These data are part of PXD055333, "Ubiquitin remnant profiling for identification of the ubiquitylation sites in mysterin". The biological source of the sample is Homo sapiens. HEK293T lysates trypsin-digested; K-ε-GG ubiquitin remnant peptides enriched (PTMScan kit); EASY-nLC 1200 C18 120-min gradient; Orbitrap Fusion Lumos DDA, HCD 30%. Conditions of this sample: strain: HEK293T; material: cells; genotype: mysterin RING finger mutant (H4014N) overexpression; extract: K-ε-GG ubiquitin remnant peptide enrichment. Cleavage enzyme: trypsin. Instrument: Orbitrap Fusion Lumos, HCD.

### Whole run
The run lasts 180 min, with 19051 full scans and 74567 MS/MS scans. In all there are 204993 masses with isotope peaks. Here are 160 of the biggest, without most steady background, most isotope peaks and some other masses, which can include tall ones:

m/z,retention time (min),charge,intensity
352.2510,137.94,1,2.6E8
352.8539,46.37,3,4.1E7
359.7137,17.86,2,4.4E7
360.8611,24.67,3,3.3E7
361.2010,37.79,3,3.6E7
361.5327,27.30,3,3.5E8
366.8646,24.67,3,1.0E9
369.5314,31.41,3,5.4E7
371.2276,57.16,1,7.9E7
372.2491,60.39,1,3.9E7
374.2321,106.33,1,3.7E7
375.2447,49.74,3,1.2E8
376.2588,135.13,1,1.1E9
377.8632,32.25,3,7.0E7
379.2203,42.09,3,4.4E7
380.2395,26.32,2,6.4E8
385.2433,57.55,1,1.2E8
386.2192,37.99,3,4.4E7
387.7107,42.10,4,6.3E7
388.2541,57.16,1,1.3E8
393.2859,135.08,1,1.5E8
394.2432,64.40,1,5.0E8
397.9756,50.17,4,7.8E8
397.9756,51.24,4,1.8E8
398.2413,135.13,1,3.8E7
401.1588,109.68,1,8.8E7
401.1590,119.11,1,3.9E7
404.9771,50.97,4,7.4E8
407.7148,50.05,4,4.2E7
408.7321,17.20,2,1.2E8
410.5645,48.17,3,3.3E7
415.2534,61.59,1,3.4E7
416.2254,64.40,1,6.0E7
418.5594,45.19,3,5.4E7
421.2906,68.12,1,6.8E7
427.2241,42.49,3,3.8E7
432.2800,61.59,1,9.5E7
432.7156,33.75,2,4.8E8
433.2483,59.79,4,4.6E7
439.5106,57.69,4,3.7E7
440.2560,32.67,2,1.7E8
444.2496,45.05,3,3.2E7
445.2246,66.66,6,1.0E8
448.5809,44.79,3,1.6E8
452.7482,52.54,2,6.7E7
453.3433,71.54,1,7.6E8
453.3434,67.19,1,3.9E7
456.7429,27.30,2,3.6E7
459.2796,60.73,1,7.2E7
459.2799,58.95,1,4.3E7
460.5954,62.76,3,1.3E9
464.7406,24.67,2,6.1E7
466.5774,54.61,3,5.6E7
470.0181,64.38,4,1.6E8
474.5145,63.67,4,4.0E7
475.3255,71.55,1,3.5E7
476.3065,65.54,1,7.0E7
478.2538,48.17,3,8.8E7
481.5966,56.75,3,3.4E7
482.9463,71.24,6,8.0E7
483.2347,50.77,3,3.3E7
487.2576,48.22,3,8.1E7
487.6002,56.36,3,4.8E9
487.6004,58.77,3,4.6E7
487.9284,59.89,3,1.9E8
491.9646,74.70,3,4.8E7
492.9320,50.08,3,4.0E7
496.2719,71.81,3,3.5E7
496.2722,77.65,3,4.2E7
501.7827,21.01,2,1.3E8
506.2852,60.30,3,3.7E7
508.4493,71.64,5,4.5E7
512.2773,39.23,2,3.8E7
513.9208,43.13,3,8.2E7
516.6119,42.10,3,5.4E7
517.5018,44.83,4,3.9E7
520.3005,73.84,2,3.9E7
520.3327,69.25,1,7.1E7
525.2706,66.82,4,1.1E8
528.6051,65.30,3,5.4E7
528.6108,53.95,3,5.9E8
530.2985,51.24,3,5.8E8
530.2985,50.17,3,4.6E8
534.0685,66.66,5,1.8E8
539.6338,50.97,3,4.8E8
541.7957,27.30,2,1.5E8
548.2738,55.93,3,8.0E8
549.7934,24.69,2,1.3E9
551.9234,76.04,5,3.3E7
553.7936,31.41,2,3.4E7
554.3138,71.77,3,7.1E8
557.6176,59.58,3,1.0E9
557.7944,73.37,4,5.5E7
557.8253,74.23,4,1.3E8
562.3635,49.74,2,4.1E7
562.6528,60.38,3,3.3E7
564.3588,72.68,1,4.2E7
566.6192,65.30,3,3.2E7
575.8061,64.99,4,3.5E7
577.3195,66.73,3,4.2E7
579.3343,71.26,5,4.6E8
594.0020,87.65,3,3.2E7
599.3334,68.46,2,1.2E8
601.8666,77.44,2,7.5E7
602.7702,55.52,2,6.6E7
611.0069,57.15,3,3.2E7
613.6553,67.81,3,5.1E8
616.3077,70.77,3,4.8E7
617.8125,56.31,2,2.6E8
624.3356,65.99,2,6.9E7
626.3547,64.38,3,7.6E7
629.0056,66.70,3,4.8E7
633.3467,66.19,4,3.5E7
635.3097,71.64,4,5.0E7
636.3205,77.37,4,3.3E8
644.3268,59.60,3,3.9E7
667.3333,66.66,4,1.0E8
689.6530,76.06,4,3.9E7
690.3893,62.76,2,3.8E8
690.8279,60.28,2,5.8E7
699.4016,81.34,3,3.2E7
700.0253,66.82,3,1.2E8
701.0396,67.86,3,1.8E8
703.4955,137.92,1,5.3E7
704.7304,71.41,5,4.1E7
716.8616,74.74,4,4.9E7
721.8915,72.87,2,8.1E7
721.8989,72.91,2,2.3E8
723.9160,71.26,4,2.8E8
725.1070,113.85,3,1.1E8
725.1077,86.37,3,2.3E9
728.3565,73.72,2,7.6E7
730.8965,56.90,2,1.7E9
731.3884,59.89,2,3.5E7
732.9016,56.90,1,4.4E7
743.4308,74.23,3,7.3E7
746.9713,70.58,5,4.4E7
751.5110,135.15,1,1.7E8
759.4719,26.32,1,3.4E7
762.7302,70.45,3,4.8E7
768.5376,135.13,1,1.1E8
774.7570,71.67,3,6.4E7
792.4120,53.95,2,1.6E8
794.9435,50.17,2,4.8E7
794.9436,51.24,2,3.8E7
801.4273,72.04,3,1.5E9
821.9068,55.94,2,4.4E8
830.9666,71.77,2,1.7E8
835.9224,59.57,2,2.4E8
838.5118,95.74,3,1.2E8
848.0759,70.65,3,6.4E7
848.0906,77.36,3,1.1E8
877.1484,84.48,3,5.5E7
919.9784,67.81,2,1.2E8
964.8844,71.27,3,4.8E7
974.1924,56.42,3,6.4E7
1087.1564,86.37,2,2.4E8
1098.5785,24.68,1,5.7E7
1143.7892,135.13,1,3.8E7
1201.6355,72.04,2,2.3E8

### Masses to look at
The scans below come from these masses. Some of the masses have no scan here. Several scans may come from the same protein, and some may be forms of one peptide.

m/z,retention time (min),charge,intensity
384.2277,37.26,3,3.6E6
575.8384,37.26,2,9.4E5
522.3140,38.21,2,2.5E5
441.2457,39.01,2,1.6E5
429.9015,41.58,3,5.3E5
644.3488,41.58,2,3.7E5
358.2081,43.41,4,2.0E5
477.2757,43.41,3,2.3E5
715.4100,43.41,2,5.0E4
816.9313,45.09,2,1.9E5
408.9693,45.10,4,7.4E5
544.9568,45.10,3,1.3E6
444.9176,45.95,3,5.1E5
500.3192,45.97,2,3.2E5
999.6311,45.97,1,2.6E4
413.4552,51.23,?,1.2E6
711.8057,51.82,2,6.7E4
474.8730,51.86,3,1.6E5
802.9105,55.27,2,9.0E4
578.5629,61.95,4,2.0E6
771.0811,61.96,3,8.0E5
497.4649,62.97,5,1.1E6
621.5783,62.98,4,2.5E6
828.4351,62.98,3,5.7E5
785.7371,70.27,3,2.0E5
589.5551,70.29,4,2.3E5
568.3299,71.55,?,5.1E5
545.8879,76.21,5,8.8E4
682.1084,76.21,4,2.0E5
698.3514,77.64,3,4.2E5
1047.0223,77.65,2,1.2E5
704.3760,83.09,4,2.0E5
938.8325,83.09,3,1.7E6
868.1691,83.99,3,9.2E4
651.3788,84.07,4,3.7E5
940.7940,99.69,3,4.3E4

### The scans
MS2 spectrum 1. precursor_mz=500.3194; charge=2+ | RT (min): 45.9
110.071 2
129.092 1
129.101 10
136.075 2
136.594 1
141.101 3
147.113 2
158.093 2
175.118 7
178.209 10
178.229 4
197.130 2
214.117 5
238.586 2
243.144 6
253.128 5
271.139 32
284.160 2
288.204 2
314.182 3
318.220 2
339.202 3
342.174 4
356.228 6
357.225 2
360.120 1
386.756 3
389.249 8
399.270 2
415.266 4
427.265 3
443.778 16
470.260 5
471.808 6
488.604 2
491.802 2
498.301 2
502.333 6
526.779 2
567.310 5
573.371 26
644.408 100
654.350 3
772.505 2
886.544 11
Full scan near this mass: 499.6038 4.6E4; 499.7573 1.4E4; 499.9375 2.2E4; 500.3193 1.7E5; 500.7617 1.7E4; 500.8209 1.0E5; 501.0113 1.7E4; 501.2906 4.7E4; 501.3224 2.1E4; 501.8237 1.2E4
Peak annotations:
ion	m/z
y1	175.118
y2	288.204
y3	389.249
y4	502.333
y5	573.371
y6	644.408
y7	886.544
y7++	443.778
b2	356.228
b3	427.265
b4	498.301
y1-NH3	158.093
b2-NH3	339.202
a3	399.270
p-NH3++	491.802
internal K[GG]A	314.182
Assignment: LK[GG]AAITIR (99%)

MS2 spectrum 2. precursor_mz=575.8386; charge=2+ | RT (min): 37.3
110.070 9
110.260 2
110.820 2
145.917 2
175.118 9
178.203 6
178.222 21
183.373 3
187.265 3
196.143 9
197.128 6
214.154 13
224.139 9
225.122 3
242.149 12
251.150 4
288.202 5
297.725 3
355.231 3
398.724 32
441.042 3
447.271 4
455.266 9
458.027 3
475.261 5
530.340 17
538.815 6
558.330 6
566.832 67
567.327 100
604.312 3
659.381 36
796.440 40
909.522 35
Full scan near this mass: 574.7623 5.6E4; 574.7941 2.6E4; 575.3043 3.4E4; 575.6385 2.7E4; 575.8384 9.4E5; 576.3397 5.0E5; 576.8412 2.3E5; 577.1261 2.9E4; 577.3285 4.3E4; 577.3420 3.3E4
Peak annotations:
ion	m/z
y1	175.118
y2	288.202
y3	530.340
y4	659.381
y5	796.440
y5++	398.724
y6	909.522
y6++	455.266
b2	242.149
b3	355.231
b2-H2O	224.139
b2-NH3	225.122
b4-NH3	475.261
b5-NH3	604.312
a2	214.154
p-H2O++	566.832
p-NH3++	567.327
internal LH	251.150
Imm-H	110.070
Assignment: QLLHEK[GG]IR (99%)

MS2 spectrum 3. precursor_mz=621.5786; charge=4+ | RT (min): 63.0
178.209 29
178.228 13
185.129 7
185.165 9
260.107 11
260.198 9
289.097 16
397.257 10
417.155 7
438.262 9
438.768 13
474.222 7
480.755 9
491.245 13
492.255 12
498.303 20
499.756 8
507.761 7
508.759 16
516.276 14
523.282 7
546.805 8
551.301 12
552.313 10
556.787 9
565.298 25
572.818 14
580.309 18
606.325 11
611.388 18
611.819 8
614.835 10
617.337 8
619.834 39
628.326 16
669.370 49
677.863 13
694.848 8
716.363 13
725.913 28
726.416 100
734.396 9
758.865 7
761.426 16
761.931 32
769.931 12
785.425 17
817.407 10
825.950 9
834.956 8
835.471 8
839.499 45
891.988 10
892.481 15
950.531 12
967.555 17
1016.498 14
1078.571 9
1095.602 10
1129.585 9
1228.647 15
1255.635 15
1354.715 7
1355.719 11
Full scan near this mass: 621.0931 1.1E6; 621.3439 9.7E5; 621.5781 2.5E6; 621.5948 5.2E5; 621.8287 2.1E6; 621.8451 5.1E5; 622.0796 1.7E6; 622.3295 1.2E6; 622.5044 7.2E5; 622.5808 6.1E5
Peak annotations:
ion	m/z
y2	260.198
y3	397.257
y4	498.303
y5	611.388
y6	726.416
y7	839.499
y8	967.555
y9	1095.602
y10	1255.635
y10++	628.326
y11	1354.715
y11++	677.863
y12++	734.396
y13++	769.931
b4	474.222
b5	716.363
b6	817.407
b8	1016.498
b8++	508.759
b9	1129.585
b9++	565.298
b10	1228.647
b10++	614.835
b11++	694.848
b12++	758.865
y8-NH3	950.531
y9-NH3	1078.571
b8-H2O++	499.756
b9-NH3++	556.787
b10-NH3++	606.325
internal AI	185.129
internal VC[Carbamidomethyl]	260.107
internal C[Carbamidomethyl]Q	289.097
internal C[Carbamidomethyl]QQ	417.155
y11 M+1	1355.719
Assignment: KDETK[GG]TQAIVC[Carbamidomethyl]QQLDLTHLK (95%)

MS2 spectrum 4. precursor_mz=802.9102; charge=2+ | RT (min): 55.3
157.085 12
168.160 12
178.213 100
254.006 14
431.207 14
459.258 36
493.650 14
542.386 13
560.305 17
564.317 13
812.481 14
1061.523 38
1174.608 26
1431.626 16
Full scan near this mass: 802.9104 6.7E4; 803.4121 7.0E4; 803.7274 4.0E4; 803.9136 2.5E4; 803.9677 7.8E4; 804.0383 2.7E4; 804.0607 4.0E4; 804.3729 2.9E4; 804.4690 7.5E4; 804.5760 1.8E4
Peak annotations:
ion	m/z
y4	459.258
y5	560.305
y9	1061.523
y10	1174.608
b3	431.207
Assignment: MGK[GG]LC[Carbamidomethyl]IEVTPQSK (90%)

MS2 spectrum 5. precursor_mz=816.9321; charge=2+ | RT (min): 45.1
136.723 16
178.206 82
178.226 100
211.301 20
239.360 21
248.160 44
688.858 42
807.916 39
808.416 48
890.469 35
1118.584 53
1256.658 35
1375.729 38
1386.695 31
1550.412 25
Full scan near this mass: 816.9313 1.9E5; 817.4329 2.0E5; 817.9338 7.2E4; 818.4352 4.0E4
Peak annotations:
ion	m/z
y2	248.160
y6	890.469
y8	1118.584
y11	1375.729
b11	1256.658
p-H2O++	807.916
p-NH3++	808.416
Assignment: GTVGSILDRK[GG]DETK (90%)

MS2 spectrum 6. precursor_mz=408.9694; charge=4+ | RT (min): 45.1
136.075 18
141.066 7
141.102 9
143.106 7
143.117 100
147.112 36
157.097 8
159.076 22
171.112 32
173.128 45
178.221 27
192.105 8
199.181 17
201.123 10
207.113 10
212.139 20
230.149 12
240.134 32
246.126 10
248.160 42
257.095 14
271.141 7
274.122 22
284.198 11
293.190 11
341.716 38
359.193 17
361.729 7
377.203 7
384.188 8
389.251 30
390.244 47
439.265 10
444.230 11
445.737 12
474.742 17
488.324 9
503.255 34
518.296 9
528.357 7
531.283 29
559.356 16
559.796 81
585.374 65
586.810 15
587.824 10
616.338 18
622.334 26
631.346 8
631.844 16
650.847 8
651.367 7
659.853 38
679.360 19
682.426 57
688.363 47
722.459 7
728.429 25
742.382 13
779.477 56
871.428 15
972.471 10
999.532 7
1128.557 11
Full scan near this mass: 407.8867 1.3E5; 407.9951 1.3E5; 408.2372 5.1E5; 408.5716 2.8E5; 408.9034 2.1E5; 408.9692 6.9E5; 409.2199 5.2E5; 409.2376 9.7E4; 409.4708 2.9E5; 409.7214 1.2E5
Peak annotations:
ion	m/z
y1	147.112
y2	248.160
y3	377.203
y6++	445.737
y7++	503.255
y8++	559.796
y9++	616.338
y10++	659.853
y11++	688.363
b2	159.076
y3-H2O	359.193
y10-H2O++	650.847
y11-H2O++	679.360
b2-H2O	141.066
b3-H2O	240.134
b5-H2O	384.188
a3	230.149
Assignment: GTVGSILDRK[GG]DETK (99%)

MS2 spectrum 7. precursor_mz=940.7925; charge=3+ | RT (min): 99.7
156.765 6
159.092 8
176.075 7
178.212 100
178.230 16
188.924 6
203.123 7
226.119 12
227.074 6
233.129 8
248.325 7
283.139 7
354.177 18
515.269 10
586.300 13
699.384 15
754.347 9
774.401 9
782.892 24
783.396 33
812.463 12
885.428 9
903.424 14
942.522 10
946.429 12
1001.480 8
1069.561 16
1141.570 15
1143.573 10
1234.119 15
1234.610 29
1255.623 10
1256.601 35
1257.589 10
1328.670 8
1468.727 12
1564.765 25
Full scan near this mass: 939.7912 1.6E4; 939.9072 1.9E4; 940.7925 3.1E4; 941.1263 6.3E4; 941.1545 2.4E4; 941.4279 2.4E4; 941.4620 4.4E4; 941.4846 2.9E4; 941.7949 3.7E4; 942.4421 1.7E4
Peak annotations:
ion	m/z
y4	586.300
y5	699.384
y6	812.463
y8	1069.561
y9	1255.623
y12	1564.765
y12++	782.892
y20++	1234.119
b2	354.177
b3++	226.119
b4++	283.139
b9	1141.570
b10	1256.601
Imm-W	159.092
y12++ M+1	783.396
y20++ M+1	1234.610
Assignment: [Gln->pyro-Glu]-QK[GG]PNLGKYDDPPDWQEILTYFR (85%)

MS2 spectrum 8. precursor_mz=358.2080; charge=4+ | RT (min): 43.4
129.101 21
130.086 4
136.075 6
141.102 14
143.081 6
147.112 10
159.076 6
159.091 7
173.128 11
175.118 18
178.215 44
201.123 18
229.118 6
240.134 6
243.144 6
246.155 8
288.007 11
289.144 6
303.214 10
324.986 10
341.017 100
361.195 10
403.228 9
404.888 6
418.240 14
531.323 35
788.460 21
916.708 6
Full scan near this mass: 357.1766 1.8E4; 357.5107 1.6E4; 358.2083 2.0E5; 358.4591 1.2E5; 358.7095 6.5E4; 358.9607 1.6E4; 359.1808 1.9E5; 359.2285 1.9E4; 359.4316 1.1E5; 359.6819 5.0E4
Peak annotations:
ion	m/z
y1	147.112
y2	303.214
y3	418.240
y4	531.323
y7	788.460
b2	143.081
y1-H2O	129.101
y1-NH3	130.086
Assignment: AAK[GG]GTVGSILDRK (99%)

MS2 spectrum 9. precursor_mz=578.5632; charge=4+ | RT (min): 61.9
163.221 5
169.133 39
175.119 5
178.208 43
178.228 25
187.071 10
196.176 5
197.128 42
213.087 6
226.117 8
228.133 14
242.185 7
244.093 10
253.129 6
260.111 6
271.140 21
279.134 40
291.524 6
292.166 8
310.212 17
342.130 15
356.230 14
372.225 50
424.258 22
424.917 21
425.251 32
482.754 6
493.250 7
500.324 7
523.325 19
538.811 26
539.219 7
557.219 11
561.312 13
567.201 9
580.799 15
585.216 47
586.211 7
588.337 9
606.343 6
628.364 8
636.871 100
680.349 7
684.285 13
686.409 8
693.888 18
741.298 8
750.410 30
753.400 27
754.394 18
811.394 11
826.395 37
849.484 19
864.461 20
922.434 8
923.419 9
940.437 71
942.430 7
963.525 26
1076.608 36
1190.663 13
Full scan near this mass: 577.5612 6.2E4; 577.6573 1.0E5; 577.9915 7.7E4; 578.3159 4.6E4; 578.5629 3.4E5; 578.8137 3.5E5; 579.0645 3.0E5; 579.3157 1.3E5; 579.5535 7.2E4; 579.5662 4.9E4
Peak annotations:
ion	m/z
y3	372.225
y4	500.324
y6	750.410
y7	849.484
y7++	425.251
y8	963.525
y9	1076.608
y9++	538.811
y10++	588.337
y11++	636.871
y11+++	424.917
y12++	686.409
b2	356.230
b7	811.394
b8	940.437
y11-NH3++	628.364
b8-H2O	922.434
b8-NH3	923.419
internal VP-CO	169.133
internal EG	187.071
internal VP	197.128
internal PD	213.087
internal PQ	226.117
internal LN	228.133
internal EGG	244.093
internal YK	292.166
internal PVL	310.212
internal PDE	342.130
internal PVLN	424.258
internal PVLNV	523.325
internal PDEGGE	585.216
Assignment: LK[GG]PDEGGEVPVLNVSYKPQK (99%)

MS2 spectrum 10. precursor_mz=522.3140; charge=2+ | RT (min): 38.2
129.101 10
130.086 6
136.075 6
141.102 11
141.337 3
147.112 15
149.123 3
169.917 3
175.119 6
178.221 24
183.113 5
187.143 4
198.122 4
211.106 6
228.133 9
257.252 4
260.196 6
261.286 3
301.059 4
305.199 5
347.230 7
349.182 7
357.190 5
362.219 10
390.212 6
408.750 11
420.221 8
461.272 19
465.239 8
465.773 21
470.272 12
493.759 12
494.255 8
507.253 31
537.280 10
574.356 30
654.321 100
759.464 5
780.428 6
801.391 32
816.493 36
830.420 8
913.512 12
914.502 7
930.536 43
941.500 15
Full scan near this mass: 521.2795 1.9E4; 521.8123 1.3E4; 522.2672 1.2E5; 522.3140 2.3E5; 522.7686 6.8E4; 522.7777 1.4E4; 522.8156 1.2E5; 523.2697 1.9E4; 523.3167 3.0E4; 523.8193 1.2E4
Peak annotations:
ion	m/z
y1	147.112
y2	260.196
y3	347.230
y4	461.272
y5	574.356
y6	816.493
y6++	408.750
y7	930.536
y7++	465.773
b2	228.133
b3	470.272
y1-H2O	129.101
y1-NH3	130.086
y7-NH3	913.512
b2-NH3	211.106
Assignment: INK[GG]LNSIK (99%)

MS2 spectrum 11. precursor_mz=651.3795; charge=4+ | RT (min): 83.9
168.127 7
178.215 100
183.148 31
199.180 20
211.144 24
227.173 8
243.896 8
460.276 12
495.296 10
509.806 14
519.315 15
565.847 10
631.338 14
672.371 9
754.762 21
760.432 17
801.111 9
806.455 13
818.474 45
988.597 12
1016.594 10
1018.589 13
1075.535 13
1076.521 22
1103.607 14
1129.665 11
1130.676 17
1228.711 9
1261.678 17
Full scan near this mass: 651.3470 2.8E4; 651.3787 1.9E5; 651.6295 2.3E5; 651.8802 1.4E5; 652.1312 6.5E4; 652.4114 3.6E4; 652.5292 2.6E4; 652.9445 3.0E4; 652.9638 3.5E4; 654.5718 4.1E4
Peak annotations:
ion	m/z
y5	519.315
y7	818.474
y9	988.597
y10	1103.607
y12	1261.678
y12++	631.338
y22+++	760.432
b2	211.144
b11	1129.665
b24++	1228.711
y13-NH3++	672.371
a2	183.148
Assignment: LPIPRPGEVLGLVGTN[Deamidated]GIGK[GG]STALK (75%)

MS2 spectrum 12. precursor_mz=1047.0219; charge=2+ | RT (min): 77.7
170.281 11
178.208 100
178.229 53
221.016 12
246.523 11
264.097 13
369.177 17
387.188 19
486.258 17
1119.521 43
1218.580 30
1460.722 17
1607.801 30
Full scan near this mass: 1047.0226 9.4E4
Peak annotations:
ion	m/z
y10	1119.521
y11	1218.580
y13	1607.801
b4	387.188
b5	486.258
b13	1460.722
b4-H2O	369.177
Assignment: DASLVFK[GG]VAETANEEEVK (90%)

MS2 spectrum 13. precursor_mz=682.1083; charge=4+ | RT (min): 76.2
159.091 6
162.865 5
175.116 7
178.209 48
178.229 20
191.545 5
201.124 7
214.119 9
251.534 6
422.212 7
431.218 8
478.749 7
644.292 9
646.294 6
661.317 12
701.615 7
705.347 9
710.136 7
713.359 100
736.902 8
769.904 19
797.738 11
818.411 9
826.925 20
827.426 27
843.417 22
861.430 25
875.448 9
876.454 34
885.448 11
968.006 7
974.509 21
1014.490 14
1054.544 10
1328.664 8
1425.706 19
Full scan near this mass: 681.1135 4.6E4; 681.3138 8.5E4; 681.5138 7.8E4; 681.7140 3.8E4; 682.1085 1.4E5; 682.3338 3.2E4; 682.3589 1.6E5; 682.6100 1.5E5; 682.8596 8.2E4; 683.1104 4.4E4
Peak annotations:
ion	m/z
y1	175.116
y6	885.448
y7	1014.490
y10	1328.664
y11	1425.706
y11++	713.359
y12++	769.904
y13++	826.925
y14++	876.454
b6	661.317
b8	861.430
b8++	431.218
b9	974.509
y13-NH3++	818.411
y16-NH3++	968.006
b6-NH3	644.292
b8-H2O	843.417
b8-H2O++	422.212
b9-H2O++	478.749
internal LS	201.124
internal VN	214.119
y13++ M+1	827.426
Assignment: KC[Carbamidomethyl]PFGALSIVNLPSNLEK[GG]ETTHR (90%)

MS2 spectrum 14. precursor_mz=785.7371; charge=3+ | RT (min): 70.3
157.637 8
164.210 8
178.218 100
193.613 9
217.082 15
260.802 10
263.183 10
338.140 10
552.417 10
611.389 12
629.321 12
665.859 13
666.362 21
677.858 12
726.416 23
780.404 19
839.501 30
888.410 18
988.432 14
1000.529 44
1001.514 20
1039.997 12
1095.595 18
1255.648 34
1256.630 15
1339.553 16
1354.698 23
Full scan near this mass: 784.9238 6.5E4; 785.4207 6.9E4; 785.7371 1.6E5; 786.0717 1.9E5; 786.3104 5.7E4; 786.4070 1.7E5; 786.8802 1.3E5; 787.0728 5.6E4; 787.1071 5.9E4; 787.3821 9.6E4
Compared with scan 3, this peptide measures about 128.10 Da lighter. Recurring here: that scan's y5, y6, y7, y10 and y11++. Shifted by that mass: that scan's b8 to 888.410 (b7 here).
Peak annotations:
ion	m/z
y5	611.389
y6	726.416
y7	839.501
y10	1255.648
y11++	677.858
b7	888.410
b17-NH3++	1039.997
a2	217.082
Assignment: DETK[GG]TQAIVC[Carbamidomethyl]QQLDLTHLK (90%)

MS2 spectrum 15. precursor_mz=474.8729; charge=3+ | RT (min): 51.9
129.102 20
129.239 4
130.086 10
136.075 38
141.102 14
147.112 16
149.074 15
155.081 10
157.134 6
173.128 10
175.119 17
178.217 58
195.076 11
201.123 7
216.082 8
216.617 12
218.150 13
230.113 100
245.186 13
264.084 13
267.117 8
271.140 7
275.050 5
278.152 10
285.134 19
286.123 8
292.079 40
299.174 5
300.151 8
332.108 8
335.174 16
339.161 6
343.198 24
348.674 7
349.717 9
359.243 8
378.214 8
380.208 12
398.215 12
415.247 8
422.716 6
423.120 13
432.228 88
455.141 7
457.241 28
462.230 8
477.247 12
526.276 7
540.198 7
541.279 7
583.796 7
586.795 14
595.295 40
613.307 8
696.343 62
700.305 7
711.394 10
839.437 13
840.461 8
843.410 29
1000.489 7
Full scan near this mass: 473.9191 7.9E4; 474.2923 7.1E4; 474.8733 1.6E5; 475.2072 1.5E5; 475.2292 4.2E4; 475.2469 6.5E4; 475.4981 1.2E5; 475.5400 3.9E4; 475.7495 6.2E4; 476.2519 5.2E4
Peak annotations:
ion	m/z
y1	147.112
y2	278.152
y3	335.174
y4	432.228
y4++	216.617
y5	595.295
y7	1000.489
b2	292.079
b3	423.120
y1-H2O	129.102
y1-NH3	130.086
a2	264.084
internal PGM	286.123
internal C[Carbamidomethyl]MY	455.141
Imm-Y	136.075
Assignment: MC[Carbamidomethyl]MYK[GG]YPGMK (99%)

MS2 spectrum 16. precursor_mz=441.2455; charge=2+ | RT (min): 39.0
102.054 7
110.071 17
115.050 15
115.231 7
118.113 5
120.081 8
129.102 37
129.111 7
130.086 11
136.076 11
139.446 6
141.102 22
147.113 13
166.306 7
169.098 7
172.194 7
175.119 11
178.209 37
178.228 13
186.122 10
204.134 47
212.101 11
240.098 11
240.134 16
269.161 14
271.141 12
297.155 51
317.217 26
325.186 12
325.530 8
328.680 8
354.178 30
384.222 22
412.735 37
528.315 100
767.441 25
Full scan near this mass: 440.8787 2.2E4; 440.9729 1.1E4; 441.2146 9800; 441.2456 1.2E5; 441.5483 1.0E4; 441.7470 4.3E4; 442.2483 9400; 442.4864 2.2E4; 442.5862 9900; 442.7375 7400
Peak annotations:
ion	m/z
y1	147.113
y2	204.134
y3	317.217
y5	528.315
b2	354.178
y1-H2O	129.102
y1-NH3	130.086
y2-H2O	186.122
internal PNL	325.186
Assignment: [Gln->pyro-Glu]-QK[GG]PNLGK (75%)

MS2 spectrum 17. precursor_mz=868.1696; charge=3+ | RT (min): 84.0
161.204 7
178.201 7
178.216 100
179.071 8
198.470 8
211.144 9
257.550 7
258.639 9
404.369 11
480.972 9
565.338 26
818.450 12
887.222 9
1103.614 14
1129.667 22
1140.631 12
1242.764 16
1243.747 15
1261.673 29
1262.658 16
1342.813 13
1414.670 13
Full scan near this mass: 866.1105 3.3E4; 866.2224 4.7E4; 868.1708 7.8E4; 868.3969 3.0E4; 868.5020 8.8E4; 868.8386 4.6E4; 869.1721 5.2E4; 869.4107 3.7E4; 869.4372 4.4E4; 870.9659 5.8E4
Peak annotations:
ion	m/z
y10	1103.614
y12	1261.673
b2	211.144
b11	1129.667
b11++	565.338
b12	1242.764
Assignment: LPIPRPGEVLGLVGTN[Deamidated]GIGK[GG]STALK (45%)

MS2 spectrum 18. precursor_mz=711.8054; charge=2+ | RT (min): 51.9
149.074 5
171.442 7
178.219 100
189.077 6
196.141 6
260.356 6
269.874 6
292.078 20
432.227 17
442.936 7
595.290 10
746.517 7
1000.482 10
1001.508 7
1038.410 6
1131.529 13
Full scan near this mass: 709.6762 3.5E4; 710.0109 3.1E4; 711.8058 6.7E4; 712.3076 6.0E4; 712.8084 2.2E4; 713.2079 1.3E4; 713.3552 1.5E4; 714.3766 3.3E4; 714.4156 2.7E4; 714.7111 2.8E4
Same neutral mass as scan 15, in a different charge state and at about the same time. The peaks in common include scan 15's b2, y4, y5 and y7.
Peak annotations:
ion	m/z
y4	432.227
y5	595.290
y7	1000.482
y8	1131.529
b2	292.078
Assignment: MC[Carbamidomethyl]MYK[GG]YPGMK (90%)

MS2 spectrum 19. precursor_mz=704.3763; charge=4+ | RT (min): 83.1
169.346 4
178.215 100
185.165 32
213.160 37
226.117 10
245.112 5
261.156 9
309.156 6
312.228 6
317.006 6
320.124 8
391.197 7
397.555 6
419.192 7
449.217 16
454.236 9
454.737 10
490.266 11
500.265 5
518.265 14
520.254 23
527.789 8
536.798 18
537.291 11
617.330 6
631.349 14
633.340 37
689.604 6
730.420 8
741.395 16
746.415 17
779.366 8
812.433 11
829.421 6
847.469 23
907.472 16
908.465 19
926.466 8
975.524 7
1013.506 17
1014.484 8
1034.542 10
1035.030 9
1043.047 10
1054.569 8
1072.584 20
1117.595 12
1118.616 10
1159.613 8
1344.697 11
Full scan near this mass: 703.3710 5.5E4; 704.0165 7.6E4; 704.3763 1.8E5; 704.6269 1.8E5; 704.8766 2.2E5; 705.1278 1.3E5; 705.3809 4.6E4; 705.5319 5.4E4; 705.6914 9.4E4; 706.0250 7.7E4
Peak annotations:
ion	m/z
y2	261.156
y4	449.217
y5	520.254
y6	633.340
y7	746.415
y8	847.469
y9	975.524
y10	1072.584
y10++	536.798
y11	1159.613
y13	1344.697
y19++	1043.047
b2	213.160
b3	312.228
b6	631.349
b7	730.420
b19++	1035.030
y10-H2O	1054.569
y10-H2O++	527.789
y19-NH3++	1034.542
a2	185.165
internal PQ	226.117
internal FDG	320.124
internal VFDG	419.192
Assignment: VIVFDGVPSK[GG]NTVANSPQTLLAGMNK (99%)

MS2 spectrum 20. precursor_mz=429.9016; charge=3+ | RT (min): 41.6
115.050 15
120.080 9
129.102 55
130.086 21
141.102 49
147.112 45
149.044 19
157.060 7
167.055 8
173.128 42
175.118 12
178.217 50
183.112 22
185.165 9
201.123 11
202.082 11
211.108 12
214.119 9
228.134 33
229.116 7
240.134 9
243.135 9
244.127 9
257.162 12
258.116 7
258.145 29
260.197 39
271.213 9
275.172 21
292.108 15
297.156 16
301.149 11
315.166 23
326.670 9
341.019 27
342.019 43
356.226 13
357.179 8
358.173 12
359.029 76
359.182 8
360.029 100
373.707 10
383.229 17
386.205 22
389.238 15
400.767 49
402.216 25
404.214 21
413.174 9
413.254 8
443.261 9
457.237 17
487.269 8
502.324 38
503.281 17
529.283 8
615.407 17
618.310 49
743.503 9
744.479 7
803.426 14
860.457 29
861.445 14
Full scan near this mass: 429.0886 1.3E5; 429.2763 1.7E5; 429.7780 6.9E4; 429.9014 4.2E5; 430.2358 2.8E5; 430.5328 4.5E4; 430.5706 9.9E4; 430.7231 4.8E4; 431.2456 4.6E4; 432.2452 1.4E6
Peak annotations:
ion	m/z
y1	147.112
y2	275.172
y3	404.214
y4	503.281
y5	618.310
y7++	487.269
b2	228.134
b3	315.166
y1-H2O	129.102
y1-NH3	130.086
y2-H2O	257.162
y2-NH3	258.145
y3-H2O	386.205
b2-NH3	211.108
b3-H2O	297.156
internal VEQ	357.179
internal SIK[GG]	443.261
internal K[GG]DV	457.237
Assignment: LNSIK[GG]DVEQK (99%)

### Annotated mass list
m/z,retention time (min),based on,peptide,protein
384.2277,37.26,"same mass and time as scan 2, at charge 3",QLLHEK[GG]IR,ABCE1
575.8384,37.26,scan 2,QLLHEK[GG]IR,ABCE1
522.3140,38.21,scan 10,INK[GG]LNSIK,ABCE1
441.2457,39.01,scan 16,[Gln->pyro-Glu]-QK[GG]PNLGK (uncertain),"ABCE1, if the peptide is right"
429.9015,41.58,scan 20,LNSIK[GG]DVEQK,ABCE1
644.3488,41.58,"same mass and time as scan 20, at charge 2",LNSIK[GG]DVEQK,ABCE1
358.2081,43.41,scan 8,AAK[GG]GTVGSILDRK,ABCE1
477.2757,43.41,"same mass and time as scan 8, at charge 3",AAK[GG]GTVGSILDRK,ABCE1
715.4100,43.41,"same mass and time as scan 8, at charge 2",AAK[GG]GTVGSILDRK,ABCE1
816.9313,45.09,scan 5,GTVGSILDRK[GG]DETK,ABCE1
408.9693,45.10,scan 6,GTVGSILDRK[GG]DETK,ABCE1
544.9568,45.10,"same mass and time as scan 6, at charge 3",GTVGSILDRK[GG]DETK,ABCE1
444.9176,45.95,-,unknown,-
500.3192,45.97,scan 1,LK[GG]AAITIR,ABCE1
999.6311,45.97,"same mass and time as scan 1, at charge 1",LK[GG]AAITIR,ABCE1
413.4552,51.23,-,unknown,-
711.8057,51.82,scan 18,MC[Carbamidomethyl]MYK[GG]YPGMK,ABCE1
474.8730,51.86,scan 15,MC[Carbamidomethyl]MYK[GG]YPGMK,ABCE1
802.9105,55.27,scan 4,MGK[GG]LC[Carbamidomethyl]IEVTPQSK,ABCE1
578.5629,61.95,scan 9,LK[GG]PDEGGEVPVLNVSYKPQK,ABCE1
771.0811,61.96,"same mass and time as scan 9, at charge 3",LK[GG]PDEGGEVPVLNVSYKPQK,ABCE1
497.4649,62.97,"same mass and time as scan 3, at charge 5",KDETK[GG]TQAIVC[Carbamidomethyl]QQLDLTHLK,ABCE1
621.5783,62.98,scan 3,KDETK[GG]TQAIVC[Carbamidomethyl]QQLDLTHLK,ABCE1
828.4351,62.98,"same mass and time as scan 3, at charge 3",KDETK[GG]TQAIVC[Carbamidomethyl]QQLDLTHLK,ABCE1
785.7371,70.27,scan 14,DETK[GG]TQAIVC[Carbamidomethyl]QQLDLTHLK,ABCE1
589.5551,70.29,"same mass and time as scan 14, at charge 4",DETK[GG]TQAIVC[Carbamidomethyl]QQLDLTHLK,ABCE1
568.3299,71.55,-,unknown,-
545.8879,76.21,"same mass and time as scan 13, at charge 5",KC[Carbamidomethyl]PFGALSIVNLPSNLEK[GG]ETTHR,ABCE1
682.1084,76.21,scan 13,KC[Carbamidomethyl]PFGALSIVNLPSNLEK[GG]ETTHR,ABCE1
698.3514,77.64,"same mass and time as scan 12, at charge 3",DASLVFK[GG]VAETANEEEVK,ABCE1
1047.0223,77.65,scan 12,DASLVFK[GG]VAETANEEEVK,ABCE1
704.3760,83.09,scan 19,VIVFDGVPSK[GG]NTVANSPQTLLAGMNK,ABCE1
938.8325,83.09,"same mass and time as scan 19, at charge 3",VIVFDGVPSK[GG]NTVANSPQTLLAGMNK,ABCE1
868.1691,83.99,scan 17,LPIPRPGEVLGLVGTN[Deamidated]GIGK[GG]STALK (only a guess),"ABCE1, if the peptide is right"
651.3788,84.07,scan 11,LPIPRPGEVLGLVGTN[Deamidated]GIGK[GG]STALK (uncertain),"ABCE1, if the peptide is right"
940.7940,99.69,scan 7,[Gln->pyro-Glu]-QK[GG]PNLGKYDDPPDWQEILTYFR,ABCE1

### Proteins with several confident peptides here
- Scans 1, 2, 3, 4, 5, 6, 7, 8, 9, 10, 12, 13, 14, 15, 18, 19 and 20: 15 peptides of ATP-binding cassette sub-family E member 1 (ABCE1, P61221). These scans cover residues 34-46, 64-86, 127-148, 179-210, 253-260, 326-343, 345-354, 396-415, 426-433, 532-557 and 577-589 of its 599 residues. Scans 11, 16 and 17 may belong here too.